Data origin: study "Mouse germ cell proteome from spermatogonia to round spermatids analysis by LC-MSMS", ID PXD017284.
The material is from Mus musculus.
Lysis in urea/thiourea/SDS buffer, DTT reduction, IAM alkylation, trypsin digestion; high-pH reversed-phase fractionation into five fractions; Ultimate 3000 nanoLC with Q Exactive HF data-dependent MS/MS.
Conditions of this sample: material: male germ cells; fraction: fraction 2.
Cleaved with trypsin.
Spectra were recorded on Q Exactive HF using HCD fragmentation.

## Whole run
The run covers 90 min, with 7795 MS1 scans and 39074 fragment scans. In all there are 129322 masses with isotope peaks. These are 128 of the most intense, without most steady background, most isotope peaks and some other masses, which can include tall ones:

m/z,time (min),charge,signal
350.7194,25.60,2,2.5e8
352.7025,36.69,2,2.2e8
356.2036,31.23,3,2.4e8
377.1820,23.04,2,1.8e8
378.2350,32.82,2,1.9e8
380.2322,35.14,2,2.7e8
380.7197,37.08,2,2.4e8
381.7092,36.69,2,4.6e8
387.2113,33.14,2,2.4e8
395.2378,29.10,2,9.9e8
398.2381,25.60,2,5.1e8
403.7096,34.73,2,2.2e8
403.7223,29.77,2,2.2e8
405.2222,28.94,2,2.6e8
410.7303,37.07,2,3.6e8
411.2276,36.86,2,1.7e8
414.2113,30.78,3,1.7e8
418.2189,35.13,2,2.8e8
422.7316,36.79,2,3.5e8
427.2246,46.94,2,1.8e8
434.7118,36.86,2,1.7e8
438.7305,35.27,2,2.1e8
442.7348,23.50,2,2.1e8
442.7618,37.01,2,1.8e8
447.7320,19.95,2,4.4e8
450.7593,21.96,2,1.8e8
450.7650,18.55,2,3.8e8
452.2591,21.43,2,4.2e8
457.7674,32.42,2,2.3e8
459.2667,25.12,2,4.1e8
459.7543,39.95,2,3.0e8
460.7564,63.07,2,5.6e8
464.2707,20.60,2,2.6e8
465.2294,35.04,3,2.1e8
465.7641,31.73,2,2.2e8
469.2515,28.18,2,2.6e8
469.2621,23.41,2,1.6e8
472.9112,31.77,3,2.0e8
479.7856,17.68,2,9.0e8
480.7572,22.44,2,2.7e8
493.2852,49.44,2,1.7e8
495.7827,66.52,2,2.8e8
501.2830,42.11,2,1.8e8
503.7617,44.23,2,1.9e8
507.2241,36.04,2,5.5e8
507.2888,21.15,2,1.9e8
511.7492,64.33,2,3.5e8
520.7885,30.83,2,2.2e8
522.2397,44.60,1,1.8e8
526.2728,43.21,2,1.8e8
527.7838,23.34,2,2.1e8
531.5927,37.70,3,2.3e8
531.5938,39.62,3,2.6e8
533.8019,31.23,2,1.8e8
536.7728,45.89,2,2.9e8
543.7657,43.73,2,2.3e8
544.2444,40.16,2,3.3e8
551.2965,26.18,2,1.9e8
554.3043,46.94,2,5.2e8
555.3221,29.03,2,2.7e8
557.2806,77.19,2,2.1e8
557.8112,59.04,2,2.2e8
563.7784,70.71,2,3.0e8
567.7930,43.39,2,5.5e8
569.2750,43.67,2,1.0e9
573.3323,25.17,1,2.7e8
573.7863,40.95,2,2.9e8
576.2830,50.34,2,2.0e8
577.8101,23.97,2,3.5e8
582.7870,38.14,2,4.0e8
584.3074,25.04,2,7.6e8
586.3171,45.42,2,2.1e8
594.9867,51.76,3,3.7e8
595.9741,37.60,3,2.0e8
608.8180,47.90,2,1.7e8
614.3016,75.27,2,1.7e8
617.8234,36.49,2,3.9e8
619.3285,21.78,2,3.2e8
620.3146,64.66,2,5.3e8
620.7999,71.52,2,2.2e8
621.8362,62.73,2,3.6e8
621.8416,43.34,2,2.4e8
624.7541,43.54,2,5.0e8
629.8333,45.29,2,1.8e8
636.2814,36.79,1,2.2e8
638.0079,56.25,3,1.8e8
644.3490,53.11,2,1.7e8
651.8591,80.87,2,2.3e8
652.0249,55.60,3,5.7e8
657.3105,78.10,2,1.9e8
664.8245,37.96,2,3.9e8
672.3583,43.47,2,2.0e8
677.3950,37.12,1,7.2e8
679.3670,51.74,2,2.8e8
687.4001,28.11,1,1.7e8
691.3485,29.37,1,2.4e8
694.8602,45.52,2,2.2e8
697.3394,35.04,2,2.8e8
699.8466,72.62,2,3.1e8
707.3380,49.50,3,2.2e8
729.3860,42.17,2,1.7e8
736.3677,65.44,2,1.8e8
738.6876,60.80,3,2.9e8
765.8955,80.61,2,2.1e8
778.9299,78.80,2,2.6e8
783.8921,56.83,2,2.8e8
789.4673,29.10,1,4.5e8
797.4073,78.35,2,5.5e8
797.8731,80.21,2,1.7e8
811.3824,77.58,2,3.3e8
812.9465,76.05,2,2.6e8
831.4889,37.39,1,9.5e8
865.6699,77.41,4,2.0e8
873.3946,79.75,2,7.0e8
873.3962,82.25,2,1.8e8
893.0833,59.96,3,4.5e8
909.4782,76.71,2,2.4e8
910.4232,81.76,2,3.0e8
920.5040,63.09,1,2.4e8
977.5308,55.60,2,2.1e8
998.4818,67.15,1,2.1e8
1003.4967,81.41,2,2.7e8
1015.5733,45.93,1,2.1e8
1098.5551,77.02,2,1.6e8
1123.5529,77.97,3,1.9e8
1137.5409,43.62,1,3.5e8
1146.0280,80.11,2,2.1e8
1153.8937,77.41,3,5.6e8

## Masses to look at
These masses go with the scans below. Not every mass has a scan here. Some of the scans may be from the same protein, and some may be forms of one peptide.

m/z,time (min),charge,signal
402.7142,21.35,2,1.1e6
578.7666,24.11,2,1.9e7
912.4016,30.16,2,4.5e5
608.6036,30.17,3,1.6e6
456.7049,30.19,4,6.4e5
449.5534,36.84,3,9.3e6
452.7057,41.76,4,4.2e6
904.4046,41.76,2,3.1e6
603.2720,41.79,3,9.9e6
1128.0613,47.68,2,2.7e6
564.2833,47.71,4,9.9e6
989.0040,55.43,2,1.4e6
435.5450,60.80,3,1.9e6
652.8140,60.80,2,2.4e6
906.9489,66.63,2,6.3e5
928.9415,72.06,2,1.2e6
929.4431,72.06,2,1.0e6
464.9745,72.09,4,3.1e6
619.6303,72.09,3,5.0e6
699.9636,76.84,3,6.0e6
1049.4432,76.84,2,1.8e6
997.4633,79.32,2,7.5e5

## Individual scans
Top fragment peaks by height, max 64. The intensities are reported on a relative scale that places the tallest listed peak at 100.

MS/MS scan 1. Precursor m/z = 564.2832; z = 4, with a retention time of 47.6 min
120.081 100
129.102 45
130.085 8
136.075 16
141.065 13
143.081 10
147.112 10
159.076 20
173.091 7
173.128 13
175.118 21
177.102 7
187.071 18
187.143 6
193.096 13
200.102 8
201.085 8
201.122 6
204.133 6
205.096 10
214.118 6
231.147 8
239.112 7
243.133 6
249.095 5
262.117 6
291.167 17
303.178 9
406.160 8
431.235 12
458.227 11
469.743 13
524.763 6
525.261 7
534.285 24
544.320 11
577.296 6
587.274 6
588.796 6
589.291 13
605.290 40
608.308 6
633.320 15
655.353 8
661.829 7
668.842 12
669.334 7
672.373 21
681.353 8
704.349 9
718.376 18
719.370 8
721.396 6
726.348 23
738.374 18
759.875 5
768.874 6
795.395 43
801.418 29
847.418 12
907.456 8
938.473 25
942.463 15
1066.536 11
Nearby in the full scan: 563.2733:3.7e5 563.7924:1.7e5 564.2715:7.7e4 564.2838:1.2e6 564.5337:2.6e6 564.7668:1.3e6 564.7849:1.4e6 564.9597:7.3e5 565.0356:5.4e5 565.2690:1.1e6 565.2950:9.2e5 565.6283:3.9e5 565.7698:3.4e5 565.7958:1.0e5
Shortlist:
1. KAEEFLEAAAQQHEQLQQR (prob. 99%)
From: Synaptonemal complex central element protein 1 (Syce1, Q9D495)
Explained peaks: y1 at 175.118, y2 at 303.178, y3 at 431.235, y4 at 544.320, y5 at 672.373, y6 at 801.418, y7 at 938.473, y7 2+ at 469.743, y8 at 1066.536, y10 2+ at 633.320, y11 2+ at 668.842, y12 2+ at 704.349, y13 2+ at 768.874, b4 at 458.227, b5 at 605.290, b6 at 718.376, b7 at 847.418, y5-NH3 at 655.353, y8-H2O 2+ at 524.763, y8-NH3 2+ at 525.261, y9-H2O 2+ at 588.796, y9-NH3 2+ at 589.291, y13-H2O 2+ at 759.875, b5-H2O at 587.274, a5 at 577.296, int. AA at 143.081, int. AE-CO at 173.091, int. AQ at 200.102, int. AE at 201.085, int. AAA at 214.118, int. LE at 243.133, int. EEF at 406.160, Imm-F at 120.081

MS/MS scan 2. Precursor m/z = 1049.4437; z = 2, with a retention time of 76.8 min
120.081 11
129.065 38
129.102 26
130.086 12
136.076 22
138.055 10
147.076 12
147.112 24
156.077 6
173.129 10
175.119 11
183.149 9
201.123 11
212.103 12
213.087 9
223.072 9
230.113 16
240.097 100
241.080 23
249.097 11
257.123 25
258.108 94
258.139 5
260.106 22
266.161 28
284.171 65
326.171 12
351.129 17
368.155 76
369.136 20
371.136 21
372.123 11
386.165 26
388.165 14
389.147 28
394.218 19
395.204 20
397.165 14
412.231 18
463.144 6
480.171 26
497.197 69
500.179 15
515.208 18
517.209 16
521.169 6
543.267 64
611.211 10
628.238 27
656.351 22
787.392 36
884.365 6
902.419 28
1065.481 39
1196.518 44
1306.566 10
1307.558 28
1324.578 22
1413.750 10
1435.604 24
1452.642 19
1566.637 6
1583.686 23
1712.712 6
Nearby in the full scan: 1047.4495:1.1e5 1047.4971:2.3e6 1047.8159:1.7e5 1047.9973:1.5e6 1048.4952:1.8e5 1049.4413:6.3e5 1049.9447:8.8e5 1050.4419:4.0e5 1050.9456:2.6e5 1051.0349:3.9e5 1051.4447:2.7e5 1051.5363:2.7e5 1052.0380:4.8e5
Shortlist:
1. EQQEMQQMYDMIMQHK (prob. 99%)
From: SURP and G-patch domain-containing protein 1 (Sugp1, Q8CH02)
Explained peaks: y1 at 147.112, y2 at 284.171, y3 at 412.231, y4 at 543.267, y5 at 656.351, y6 at 787.392, y7 at 902.419, y8 at 1065.481, y9 at 1196.518, y10 at 1324.578, y11 at 1452.642, y12 at 1583.686, y13 at 1712.712, b2 at 258.108, b3 at 386.165, b4 at 515.208, y1-H2O at 129.102, y1-NH3 at 130.086, y2-H2O at 266.161, y3-H2O at 394.218, y3-NH3 at 395.204, y10-H2O at 1306.566, y10-NH3 at 1307.558, y11-NH3 at 1435.604, b2-H2O at 240.097, b2-NH3 at 241.080, b3-H2O at 368.155, b3-NH3 at 369.136, b4-H2O at 497.197, b5-H2O at 628.238, a2 at 230.113, int. QQ at 257.123, int. MQ at 260.106, int. QEM-H2O at 371.136, int. MQQ at 388.165, int. QEM at 389.147, int. MQH at 397.165, int. QQEM at 517.209, Imm-Y at 136.076

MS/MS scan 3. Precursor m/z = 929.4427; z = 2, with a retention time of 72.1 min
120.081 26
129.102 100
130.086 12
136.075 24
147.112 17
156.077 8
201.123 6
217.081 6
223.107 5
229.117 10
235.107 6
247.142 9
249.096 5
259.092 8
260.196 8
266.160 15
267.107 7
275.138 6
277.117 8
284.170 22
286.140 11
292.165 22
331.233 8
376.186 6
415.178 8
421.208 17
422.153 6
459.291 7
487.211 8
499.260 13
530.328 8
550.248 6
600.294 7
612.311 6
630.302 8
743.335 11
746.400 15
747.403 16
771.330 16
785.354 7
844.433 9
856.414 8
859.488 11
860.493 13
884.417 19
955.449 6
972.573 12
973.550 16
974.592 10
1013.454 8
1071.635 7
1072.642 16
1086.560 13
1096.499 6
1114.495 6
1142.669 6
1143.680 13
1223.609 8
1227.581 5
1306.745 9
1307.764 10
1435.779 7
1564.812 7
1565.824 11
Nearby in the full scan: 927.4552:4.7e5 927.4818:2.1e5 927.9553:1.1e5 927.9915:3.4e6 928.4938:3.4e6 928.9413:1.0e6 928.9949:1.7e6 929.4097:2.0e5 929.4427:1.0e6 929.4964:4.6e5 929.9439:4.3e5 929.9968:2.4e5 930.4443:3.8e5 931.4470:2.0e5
Shortlist:
1. LDFEEHLETLMSQHK as its M+1 isotope (prob. 99%)
From: Synaptonemal complex central element protein 1 (Syce1, Q9D495)
Explained peaks: y1 at 147.112, y2 at 284.170, y4 at 499.260, y5 at 630.302, y7 at 844.433, y9 at 1086.560, y10 at 1223.609, y10 2+ at 612.311, b2 at 229.117, b3 at 376.186, b6 at 771.330, b7 at 884.417, b8 at 1013.454, b9 at 1114.495, b10 at 1227.581, y1-H2O at 129.102, y1-NH3 at 130.086, y2-H2O at 266.160, b4-H2O at 487.211, b9-H2O at 1096.499, a2 at 201.123, a6 at 743.335, a7 at 856.414, Imm-F at 120.081

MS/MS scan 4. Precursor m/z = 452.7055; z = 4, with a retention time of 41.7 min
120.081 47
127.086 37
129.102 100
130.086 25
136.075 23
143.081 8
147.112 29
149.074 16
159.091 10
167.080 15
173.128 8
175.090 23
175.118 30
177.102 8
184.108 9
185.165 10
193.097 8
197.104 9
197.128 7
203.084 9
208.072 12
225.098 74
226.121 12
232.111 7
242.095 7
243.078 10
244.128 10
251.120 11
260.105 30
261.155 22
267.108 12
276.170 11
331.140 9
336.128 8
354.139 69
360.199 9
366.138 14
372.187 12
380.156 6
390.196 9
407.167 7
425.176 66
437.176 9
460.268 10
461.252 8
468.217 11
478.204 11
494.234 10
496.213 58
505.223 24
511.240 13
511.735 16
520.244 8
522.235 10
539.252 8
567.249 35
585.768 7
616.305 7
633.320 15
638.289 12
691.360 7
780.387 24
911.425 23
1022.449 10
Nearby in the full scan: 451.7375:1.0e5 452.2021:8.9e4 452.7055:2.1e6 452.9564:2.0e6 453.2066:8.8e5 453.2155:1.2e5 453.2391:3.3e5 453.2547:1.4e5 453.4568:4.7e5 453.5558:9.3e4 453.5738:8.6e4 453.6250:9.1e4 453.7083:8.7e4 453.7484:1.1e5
Shortlist:
1. SHEAAAAMQMFKDENK (prob. 99%)
From: Synaptonemal complex central element protein 1 (Syce1, Q9D495)
Explained peaks: y1 at 147.112, y2 at 261.155, y3 at 390.196, y4 at 505.223, y5 at 633.320, y6 at 780.387, y7 at 911.425, y8 2+ at 520.244, y9 2+ at 585.768, b2 at 225.098, b3 at 354.139, b4 at 425.176, b5 at 496.213, b6 at 567.249, b7 at 638.289, y1-H2O at 129.102, y1-NH3 at 130.086, y2-NH3 at 244.128, y3-H2O at 372.187, y8-NH3 at 1022.449, y8-H2O 2+ at 511.240, y8-NH3 2+ at 511.735, b3-H2O at 336.128, b4-H2O at 407.167, b5-H2O at 478.204, a2 at 197.104, a5 at 468.217, a6 at 539.252, int. AA at 143.081, int. AM-CO at 175.090, int. AM at 203.084, int. MQ-CO at 232.111, int. MQ at 260.105, int. HE at 267.108, int. FK at 276.170, int. AMQ at 331.140, int. MFKD at 522.235, Imm-F at 120.081

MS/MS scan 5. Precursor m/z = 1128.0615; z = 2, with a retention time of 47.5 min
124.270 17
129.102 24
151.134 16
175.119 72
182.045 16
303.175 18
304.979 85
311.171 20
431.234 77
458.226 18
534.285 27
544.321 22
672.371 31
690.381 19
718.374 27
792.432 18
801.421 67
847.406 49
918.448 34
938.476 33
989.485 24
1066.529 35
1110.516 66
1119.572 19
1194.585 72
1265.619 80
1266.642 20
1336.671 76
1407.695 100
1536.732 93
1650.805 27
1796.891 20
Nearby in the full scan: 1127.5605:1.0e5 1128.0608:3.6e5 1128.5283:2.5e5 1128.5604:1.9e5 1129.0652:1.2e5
Shortlist:
1. KAEEFLEAAAQQHEQLQQR as its M+1 isotope (prob. 99%)
From: Synaptonemal complex central element protein 1 (Syce1, Q9D495)
Explained peaks: y1 at 175.119, y2 at 303.175, y3 at 431.234, y4 at 544.321, y5 at 672.371, y6 at 801.421, y7 at 938.476, y8 at 1066.529, y9 at 1194.585, y10 at 1265.619, y11 at 1336.671, y12 at 1407.695, y13 at 1536.732, y15 at 1796.891, b4 at 458.226, b6 at 718.374, b7 at 847.406, b8 at 918.448, b9 at 989.485, b3-H2O at 311.171, a6 at 690.381

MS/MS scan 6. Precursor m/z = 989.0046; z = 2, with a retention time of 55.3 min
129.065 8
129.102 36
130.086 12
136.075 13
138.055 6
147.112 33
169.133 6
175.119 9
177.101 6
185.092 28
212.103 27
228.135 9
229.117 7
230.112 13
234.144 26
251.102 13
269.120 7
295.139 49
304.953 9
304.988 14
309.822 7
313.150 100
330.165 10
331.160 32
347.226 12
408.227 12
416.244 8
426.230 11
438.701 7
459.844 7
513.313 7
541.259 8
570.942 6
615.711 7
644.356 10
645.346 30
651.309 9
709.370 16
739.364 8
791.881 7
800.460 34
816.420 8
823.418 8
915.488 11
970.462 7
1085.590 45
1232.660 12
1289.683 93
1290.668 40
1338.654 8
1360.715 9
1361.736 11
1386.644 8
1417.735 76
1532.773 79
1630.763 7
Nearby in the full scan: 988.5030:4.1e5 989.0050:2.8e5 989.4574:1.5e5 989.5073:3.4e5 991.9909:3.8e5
Shortlist:
1. GATTIDGAGFGIDRPAELSK as its M+1 isotope (prob. 99%)
From: SURP and G-patch domain-containing protein 1 (Sugp1, Q8CH02)
Explained peaks: y1 at 147.112, y2 at 234.144, y3 at 347.226, y6 at 644.356, y7 at 800.460, y8 at 915.488, y10 at 1085.590, y11 at 1232.660, y12 at 1289.683, y12 2+ at 645.346, y13 at 1360.715, y14 at 1417.735, y14 2+ at 709.370, y15 at 1532.773, y16 2+ at 823.418, b2 at 129.065, b3 at 230.112, b4 at 331.160, y1-H2O at 129.102, y1-NH3 at 130.086, b3-H2O at 212.103, b4-H2O at 313.150, b5-H2O at 426.230, b6-H2O at 541.259, int. ID at 229.117, int. TID at 330.165

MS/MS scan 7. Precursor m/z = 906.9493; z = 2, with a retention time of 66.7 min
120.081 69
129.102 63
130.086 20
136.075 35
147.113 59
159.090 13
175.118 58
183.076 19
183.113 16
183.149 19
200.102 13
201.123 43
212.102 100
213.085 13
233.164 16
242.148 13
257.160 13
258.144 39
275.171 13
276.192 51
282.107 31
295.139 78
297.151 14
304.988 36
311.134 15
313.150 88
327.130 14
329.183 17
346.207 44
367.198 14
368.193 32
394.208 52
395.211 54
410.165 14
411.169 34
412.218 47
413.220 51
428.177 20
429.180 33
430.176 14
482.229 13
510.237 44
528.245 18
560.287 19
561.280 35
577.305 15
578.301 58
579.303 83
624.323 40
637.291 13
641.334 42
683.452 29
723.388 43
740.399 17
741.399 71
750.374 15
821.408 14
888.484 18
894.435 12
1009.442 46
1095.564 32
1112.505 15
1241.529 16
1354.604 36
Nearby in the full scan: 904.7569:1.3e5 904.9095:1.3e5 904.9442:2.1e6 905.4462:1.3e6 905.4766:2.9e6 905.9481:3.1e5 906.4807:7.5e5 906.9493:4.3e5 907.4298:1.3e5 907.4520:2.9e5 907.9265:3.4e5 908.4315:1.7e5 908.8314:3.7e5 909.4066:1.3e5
Shortlist:
1. MN[+0.9840]MNILHQEELIAQK (prob. 65%)
2. MNMN[+0.9840]ILHQEELIAQK (prob. 20%)
The site of the modification is ambiguous.
From: SURP and G-patch domain-containing protein 1 (Sugp1, Q8CH02)
Explained peaks (top candidate): y1 at 147.113, y2 at 275.171, y3 at 346.207, b10 at 1241.529, b11 at 1354.604, y1-H2O at 129.102, y1-NH3 at 130.086, y2-H2O at 257.160, y2-NH3 at 258.144, y3-NH3 at 329.183

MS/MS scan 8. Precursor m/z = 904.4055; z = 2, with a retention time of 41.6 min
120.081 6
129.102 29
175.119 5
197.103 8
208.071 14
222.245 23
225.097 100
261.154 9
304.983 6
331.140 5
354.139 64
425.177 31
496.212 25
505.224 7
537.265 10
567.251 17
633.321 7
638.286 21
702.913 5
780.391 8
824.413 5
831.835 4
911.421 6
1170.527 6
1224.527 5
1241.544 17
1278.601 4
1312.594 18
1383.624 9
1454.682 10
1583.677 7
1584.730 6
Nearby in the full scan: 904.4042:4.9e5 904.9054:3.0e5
Same neutral mass as scan 4, in a different charge state and at about the same time. Shared peaks include that scan's b5, b6, b7, y2, y4, y5, y6 and y7.
Shortlist:
1. SHEAAAAMQMFKDENK (prob. 99%)
From: Synaptonemal complex central element protein 1 (Syce1, Q9D495)
Explained peaks: y2 at 261.154, y4 at 505.224, y5 at 633.321, y6 at 780.391, y7 at 911.421, y9 at 1170.527, y10 at 1241.544, y11 at 1312.594, y12 at 1383.624, y13 at 1454.682, b2 at 225.097, b3 at 354.139, b4 at 425.177, b5 at 496.212, b6 at 567.251, b7 at 638.286, y1-H2O at 129.102, y10-NH3 at 1224.527, a2 at 197.103, int. AMQ at 331.140, Imm-F at 120.081

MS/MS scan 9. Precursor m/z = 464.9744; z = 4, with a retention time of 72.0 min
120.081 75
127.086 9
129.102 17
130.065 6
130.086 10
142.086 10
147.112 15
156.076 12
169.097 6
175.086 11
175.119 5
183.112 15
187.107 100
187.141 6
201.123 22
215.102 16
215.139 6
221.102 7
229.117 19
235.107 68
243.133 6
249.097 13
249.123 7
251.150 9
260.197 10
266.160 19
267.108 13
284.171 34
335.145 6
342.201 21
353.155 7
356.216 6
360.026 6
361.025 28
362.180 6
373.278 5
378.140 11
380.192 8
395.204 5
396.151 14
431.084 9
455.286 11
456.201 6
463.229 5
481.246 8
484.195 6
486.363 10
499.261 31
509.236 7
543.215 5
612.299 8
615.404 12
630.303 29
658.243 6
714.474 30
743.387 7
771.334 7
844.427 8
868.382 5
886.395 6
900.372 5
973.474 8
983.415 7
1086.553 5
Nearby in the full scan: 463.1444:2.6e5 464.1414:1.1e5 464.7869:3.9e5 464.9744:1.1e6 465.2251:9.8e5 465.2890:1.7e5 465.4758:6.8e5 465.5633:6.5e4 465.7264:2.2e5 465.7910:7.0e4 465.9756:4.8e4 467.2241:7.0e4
Shortlist:
1. LDFEEHLETLMSQHK (prob. 99%)
From: Synaptonemal complex central element protein 1 (Syce1, Q9D495)
Explained peaks: y1 at 147.112, y2 at 284.171, y4 at 499.261, y5 at 630.303, y6 at 743.387, y7 at 844.427, y8 at 973.474, y9 at 1086.553, b2 at 229.117, b6 at 771.334, y1-H2O at 129.102, y1-NH3 at 130.086, y2-H2O at 266.160, y3-NH3 at 395.204, y4-H2O at 481.246, y5-H2O at 612.299, a2 at 201.123, int. SQH-H2O at 335.145, int. SQH at 353.155, int. EHL-H2O at 362.180, int. EEH-H2O at 378.140, int. EHL at 380.192, int. EEH at 396.151, int. MSQH at 484.195, int. EEHL at 509.236, int. FEEH at 543.215, Imm-F at 120.081
Likely interfering peptide: DVVELLIK, charge 2, m/z 464.79; its peaks: b2 at 215.102, y2 at 260.197, y3 at 373.278, y4 at 486.363, y5 at 615.404, y6 at 714.474

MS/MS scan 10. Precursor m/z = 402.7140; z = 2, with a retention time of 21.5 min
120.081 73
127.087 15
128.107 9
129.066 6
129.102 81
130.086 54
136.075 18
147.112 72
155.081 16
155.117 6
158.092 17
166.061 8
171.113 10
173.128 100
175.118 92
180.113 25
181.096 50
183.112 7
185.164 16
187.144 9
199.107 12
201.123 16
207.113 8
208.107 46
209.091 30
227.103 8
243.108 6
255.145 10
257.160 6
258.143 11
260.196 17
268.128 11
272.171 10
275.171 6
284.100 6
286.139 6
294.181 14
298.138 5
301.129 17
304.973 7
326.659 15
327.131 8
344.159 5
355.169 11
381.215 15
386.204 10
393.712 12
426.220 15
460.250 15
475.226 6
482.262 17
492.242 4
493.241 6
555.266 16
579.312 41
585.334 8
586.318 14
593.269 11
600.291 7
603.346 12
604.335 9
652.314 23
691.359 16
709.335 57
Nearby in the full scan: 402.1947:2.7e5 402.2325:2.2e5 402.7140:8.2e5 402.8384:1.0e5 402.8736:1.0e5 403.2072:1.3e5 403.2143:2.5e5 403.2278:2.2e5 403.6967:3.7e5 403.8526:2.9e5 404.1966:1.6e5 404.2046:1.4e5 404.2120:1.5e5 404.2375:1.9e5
Shortlist:
1. QPPTSFK (prob. 99%)
From: Tyrosyl-DNA phosphodiesterase 2 (Tdp2, Q9JJX7)
Explained peaks: y1 at 147.112, y2 at 294.181, y3 at 381.215, y4 at 482.262, y5 at 579.312, y1-H2O at 129.102, y1-NH3 at 130.086, b2-H2O at 208.107, b2-NH3 at 209.091, b5-H2O at 493.241, precursor-H2O 2+ at 393.712, int. PTS-H2O at 268.128, int. PTS at 286.139, Imm-F at 120.081

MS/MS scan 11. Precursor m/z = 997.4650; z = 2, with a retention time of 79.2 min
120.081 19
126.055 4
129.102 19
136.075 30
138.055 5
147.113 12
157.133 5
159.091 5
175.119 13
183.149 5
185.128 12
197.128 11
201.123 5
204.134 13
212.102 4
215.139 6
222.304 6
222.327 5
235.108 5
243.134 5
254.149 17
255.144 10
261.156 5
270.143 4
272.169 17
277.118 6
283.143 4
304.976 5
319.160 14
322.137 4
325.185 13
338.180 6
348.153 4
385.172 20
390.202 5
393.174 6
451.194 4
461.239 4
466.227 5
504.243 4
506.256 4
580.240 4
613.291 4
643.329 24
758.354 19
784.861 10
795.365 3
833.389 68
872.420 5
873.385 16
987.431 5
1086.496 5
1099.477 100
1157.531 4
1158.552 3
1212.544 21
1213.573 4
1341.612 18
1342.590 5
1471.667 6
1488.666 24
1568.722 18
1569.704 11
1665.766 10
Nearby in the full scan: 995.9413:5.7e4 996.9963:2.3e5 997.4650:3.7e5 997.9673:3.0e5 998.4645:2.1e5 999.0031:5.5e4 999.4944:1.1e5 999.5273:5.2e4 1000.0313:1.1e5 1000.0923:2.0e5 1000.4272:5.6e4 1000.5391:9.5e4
Shortlist:
1. ALSAYFELPEN[+0.9840]DQGWPR (prob. 99%)
From: Tyrosyl-DNA phosphodiesterase 2 (Tdp2, Q9JJX7)
Explained peaks: y1 at 175.119, y2 at 272.169, y5 at 643.329, y6 at 758.354, y7 at 873.385, y9 at 1099.477, y10 at 1212.544, y11 at 1341.612, y12 at 1488.666, b2 at 185.128, b5 at 506.256, y2-NH3 at 255.144, y12-NH3 at 1471.667, b3-H2O at 254.149, b4-H2O at 325.185, a2 at 157.133, int. LS at 201.123, int. EL-CO at 215.139, int. AY at 235.108, int. EL at 243.134, int. FE at 277.118, int. SAY at 322.137, int. FEL at 390.202, Imm-F at 120.081, Imm-Y at 136.075, Imm-W at 159.091

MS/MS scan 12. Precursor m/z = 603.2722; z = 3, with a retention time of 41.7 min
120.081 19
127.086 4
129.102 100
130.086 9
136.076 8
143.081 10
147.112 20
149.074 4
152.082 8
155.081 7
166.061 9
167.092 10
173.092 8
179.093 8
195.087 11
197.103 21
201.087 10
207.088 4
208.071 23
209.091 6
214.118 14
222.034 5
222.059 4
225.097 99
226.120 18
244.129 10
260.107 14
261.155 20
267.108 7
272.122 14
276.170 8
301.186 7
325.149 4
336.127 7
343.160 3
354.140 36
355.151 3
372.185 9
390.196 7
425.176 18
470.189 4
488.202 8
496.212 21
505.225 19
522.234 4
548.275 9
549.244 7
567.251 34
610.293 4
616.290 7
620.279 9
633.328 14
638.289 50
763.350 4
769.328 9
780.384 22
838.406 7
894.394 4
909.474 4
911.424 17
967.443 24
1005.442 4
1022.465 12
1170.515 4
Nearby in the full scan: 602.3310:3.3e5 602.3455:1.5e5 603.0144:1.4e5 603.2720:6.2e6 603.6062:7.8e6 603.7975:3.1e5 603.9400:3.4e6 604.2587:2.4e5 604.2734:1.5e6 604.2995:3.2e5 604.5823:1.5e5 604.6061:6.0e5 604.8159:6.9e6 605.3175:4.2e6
Same neutral mass as scan 8, at another charge and at about the same time. The peaks in common include that scan's b5, b6, b7, y2, y4, y6, y7 and y9.
Shortlist:
1. SHEAAAAMQMFKDENK (prob. 99%)
From: Synaptonemal complex central element protein 1 (Syce1, Q9D495)
Explained peaks: y1 at 147.112, y2 at 261.155, y3 at 390.196, y4 at 505.225, y6 at 780.384, y7 at 911.424, y9 at 1170.515, b2 at 225.097, b3 at 354.140, b4 at 425.176, b5 at 496.212, b6 at 567.251, b7 at 638.289, b8 at 769.328, y1-H2O at 129.102, y1-NH3 at 130.086, y2-NH3 at 244.129, y3-H2O at 372.185, y4-NH3 at 488.202, y5-NH3 at 616.290, y6-NH3 at 763.350, y7-NH3 at 894.394, y8-NH3 at 1022.465, b2-H2O at 207.088, b3-H2O at 336.127, b6-H2O at 549.244, b7-H2O at 620.279, a2 at 197.103, a7 at 610.293, int. AA at 143.081, int. EA-CO at 173.092, int. EA at 201.087, int. AAA at 214.118, int. MQ at 260.107, int. HE at 267.108, int. EAA at 272.122, int. FK at 276.170, int. EAAA at 343.160, int. MFKD at 522.234, Imm-F at 120.081

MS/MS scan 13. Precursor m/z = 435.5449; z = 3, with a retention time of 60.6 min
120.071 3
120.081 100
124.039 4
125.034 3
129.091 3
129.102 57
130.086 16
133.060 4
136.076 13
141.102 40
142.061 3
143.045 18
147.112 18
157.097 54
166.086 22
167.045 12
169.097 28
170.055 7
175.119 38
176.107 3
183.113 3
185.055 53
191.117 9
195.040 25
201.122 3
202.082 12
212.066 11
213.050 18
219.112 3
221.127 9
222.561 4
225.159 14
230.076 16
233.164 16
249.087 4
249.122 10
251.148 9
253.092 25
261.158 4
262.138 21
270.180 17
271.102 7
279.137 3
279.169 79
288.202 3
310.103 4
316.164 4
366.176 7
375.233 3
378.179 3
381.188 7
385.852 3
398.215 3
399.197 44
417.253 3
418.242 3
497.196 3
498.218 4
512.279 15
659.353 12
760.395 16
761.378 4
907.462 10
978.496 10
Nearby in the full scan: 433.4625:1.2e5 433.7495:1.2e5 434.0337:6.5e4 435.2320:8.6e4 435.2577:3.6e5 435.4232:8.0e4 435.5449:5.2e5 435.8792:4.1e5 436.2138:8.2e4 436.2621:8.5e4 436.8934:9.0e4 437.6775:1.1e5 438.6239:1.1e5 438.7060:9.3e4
Shortlist:
1. DNPAFTFLHDK (prob. 99%)
From: SURP and G-patch domain-containing protein 1 (Sugp1, Q8CH02)
Explained peaks: y1 at 147.112, y2 at 262.138, y3 at 399.197, y4 at 512.279, y5 at 659.353, y6 at 760.395, y7 at 907.462, y8 at 978.496, b2 at 230.076, y1-H2O at 129.102, y1-NH3 at 130.086, y3-H2O at 381.188, b2-H2O at 212.066, b2-NH3 at 213.050, b3-NH3 at 310.103, a2 at 202.082, int. PAF at 316.164, int. LHD at 366.176, int. FLH at 398.215, Imm-F at 120.081

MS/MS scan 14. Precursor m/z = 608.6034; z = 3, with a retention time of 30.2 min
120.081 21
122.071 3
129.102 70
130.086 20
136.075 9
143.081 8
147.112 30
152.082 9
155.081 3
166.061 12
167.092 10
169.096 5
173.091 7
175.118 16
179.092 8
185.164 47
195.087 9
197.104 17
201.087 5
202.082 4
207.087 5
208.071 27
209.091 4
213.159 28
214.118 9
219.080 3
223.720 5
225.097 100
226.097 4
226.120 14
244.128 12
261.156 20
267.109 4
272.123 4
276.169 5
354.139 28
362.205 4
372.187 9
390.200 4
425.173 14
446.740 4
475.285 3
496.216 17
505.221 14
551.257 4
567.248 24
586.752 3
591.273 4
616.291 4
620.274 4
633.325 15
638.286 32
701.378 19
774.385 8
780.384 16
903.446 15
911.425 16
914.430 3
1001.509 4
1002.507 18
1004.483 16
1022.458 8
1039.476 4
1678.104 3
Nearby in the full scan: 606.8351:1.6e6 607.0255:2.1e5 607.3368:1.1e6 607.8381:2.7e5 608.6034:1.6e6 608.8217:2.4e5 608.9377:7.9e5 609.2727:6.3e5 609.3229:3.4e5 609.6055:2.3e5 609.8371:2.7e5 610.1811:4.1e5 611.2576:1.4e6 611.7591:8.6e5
Relative to scan 8, this peptide measures about 15.99 Da heavier. Recurring here: scan 8's b5, b6, b7, y2, y4, y5, y6 and y7.
Shortlist:
1. SHEAAAAM[+15.9949]QMFKDENK (prob. 99%)
From: Synaptonemal complex central element protein 1 (Syce1, Q9D495)
Explained peaks: y1 at 147.112, y2 at 261.156, y3 at 390.200, y4 at 505.221, y5 at 633.325, y6 at 780.384, y7 at 911.425, y8 at 1039.476, b2 at 225.097, b3 at 354.139, b4 at 425.173, b5 at 496.216, b6 at 567.248, b7 at 638.286, y1-H2O at 129.102, y1-NH3 at 130.086, y2-NH3 at 244.128, y3-H2O at 372.187, y5-NH3 at 616.291, y8-NH3 at 1022.458, b2-H2O at 207.087, b7-H2O at 620.274, a2 at 197.104, int. AA at 143.081, int. EA-CO at 173.091, int. EA at 201.087, int. AAA at 214.118, int. AM[+15.9949] at 219.080, int. HE at 267.109, int. EAA at 272.123, int. FK at 276.169, Imm-F at 120.081

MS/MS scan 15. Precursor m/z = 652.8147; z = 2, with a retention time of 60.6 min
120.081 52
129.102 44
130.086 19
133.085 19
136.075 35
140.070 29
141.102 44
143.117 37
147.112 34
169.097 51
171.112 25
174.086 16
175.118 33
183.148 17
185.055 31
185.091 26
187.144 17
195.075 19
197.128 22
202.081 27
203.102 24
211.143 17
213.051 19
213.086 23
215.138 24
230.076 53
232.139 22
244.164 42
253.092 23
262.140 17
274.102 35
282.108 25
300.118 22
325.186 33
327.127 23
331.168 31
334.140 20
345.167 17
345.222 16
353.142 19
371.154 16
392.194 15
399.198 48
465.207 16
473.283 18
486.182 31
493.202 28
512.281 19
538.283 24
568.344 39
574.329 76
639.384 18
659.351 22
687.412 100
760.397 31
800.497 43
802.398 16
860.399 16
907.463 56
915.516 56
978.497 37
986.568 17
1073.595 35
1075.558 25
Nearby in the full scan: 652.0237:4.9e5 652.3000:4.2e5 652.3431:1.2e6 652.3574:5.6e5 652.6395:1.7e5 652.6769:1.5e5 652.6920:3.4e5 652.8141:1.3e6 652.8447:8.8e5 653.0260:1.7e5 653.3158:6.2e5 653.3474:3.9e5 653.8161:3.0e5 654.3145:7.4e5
The same neutral mass as scan 13, in a different charge state and at about the same time. Shared peaks include scan 13's y1, y2, y3, y4, y5, y6, y7 and y8.
Shortlist:
1. DNPAFTFLHDK (prob. 99%)
From: SURP and G-patch domain-containing protein 1 (Sugp1, Q8CH02)
Explained peaks: y1 at 147.112, y2 at 262.140, y3 at 399.198, y4 at 512.281, y5 at 659.351, y6 at 760.397, y7 at 907.463, y8 at 978.497, y9 at 1075.558, y9 2+ at 538.283, b2 at 230.076, b3 at 327.127, y1-H2O at 129.102, y1-NH3 at 130.086, b2-NH3 at 213.051, a2 at 202.081, Imm-F at 120.081
Likely interfering peptide: ETSADILTQIGR, charge 2, m/z 652.34; its peaks: y1 at 175.118, y2 at 232.139, y3 at 345.222, y4 at 473.283, y5 at 574.329, y6 at 687.412, y7 at 800.497, y10 at 1073.595

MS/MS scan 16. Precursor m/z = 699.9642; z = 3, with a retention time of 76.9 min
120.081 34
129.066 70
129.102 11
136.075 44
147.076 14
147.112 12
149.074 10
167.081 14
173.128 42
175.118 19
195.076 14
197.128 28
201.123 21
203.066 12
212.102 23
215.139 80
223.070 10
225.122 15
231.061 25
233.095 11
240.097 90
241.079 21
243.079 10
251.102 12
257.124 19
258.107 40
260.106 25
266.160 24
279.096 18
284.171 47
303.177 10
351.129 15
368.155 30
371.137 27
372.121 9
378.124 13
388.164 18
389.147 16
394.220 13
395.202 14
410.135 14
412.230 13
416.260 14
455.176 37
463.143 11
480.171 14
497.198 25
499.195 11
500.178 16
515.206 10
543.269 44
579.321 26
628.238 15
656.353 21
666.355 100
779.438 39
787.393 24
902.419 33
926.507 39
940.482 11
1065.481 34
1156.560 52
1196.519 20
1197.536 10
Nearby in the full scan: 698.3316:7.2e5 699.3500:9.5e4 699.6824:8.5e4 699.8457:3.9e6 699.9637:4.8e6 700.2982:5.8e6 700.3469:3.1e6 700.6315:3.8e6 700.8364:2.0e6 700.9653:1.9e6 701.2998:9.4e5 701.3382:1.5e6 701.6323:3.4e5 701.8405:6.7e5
The same neutral mass as scan 2, in a different charge state and at about the same time. Recurring here: scan 2's y2, y3, y4, y5, y6, y7, y8 and y9.
Shortlist:
1. EQQEMQQMYDMIMQHK (prob. 99%)
From: SURP and G-patch domain-containing protein 1 (Sugp1, Q8CH02)
Explained peaks: y1 at 147.112, y2 at 284.171, y3 at 412.230, y4 at 543.269, y5 at 656.353, y6 at 787.393, y7 at 902.419, y8 at 1065.481, y9 at 1196.519, b2 at 258.107, b4 at 515.206, y1-H2O at 129.102, y2-H2O at 266.160, y3-H2O at 394.220, y3-NH3 at 395.202, b2-H2O at 240.097, b2-NH3 at 241.079, b3-H2O at 368.155, b4-H2O at 497.198, b5-H2O at 628.238, int. QEM-H2O at 371.137, int. MQQ at 388.164, int. QEM at 389.147, int. MYD at 410.135, Imm-Y at 136.075

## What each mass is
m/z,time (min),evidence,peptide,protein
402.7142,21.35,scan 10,QPPTSFK,Tdp2
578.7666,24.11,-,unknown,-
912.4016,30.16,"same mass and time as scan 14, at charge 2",SHEAAAAM[+15.9949]QMFKDENK,Syce1
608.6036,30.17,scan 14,SHEAAAAM[+15.9949]QMFKDENK,Syce1
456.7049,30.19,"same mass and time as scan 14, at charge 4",SHEAAAAM[+15.9949]QMFKDENK,Syce1
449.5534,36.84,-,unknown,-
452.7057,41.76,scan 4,SHEAAAAMQMFKDENK,Syce1
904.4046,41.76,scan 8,SHEAAAAMQMFKDENK,Syce1
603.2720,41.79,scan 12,SHEAAAAMQMFKDENK,Syce1
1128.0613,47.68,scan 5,KAEEFLEAAAQQHEQLQQR as its M+1 isotope,Syce1
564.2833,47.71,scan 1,KAEEFLEAAAQQHEQLQQR,Syce1
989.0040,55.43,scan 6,GATTIDGAGFGIDRPAELSK as its M+1 isotope,Sugp1
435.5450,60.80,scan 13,DNPAFTFLHDK,Sugp1
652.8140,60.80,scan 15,DNPAFTFLHDK,Sugp1
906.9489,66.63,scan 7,MN[+0.9840]MNILHQEELIAQK (site uncertain),Sugp1
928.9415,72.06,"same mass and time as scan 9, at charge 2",LDFEEHLETLMSQHK,Syce1
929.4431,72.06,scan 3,LDFEEHLETLMSQHK as its M+1 isotope,Syce1
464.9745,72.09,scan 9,LDFEEHLETLMSQHK,Syce1
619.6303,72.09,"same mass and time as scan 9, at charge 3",LDFEEHLETLMSQHK,Syce1
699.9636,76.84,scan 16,EQQEMQQMYDMIMQHK,Sugp1
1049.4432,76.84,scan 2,EQQEMQQMYDMIMQHK,Sugp1
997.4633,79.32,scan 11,ALSAYFELPEN[+0.9840]DQGWPR,Tdp2

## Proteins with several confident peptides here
- Scans 1, 3, 4, 5, 8, 9, 12 and 14: 3 peptides of Synaptonemal complex central element protein 1 (Syce1, Q9D495). These scans cover residues 158-172 and 235-269 of its 329 residues.
- Scans 2, 6, 7, 13, 15 and 16: 4 peptides of SURP and G-patch domain-containing protein 1 (Sugp1, Q8CH02). These scans cover residues 28-42, 212-222, 445-460 and 593-612 of its 643 residues.
- Scans 10 and 11: 2 peptides of Tyrosyl-DNA phosphodiesterase 2 (Tdp2, Q9JJX7). These scans cover residues 68-91 of its 370 residues.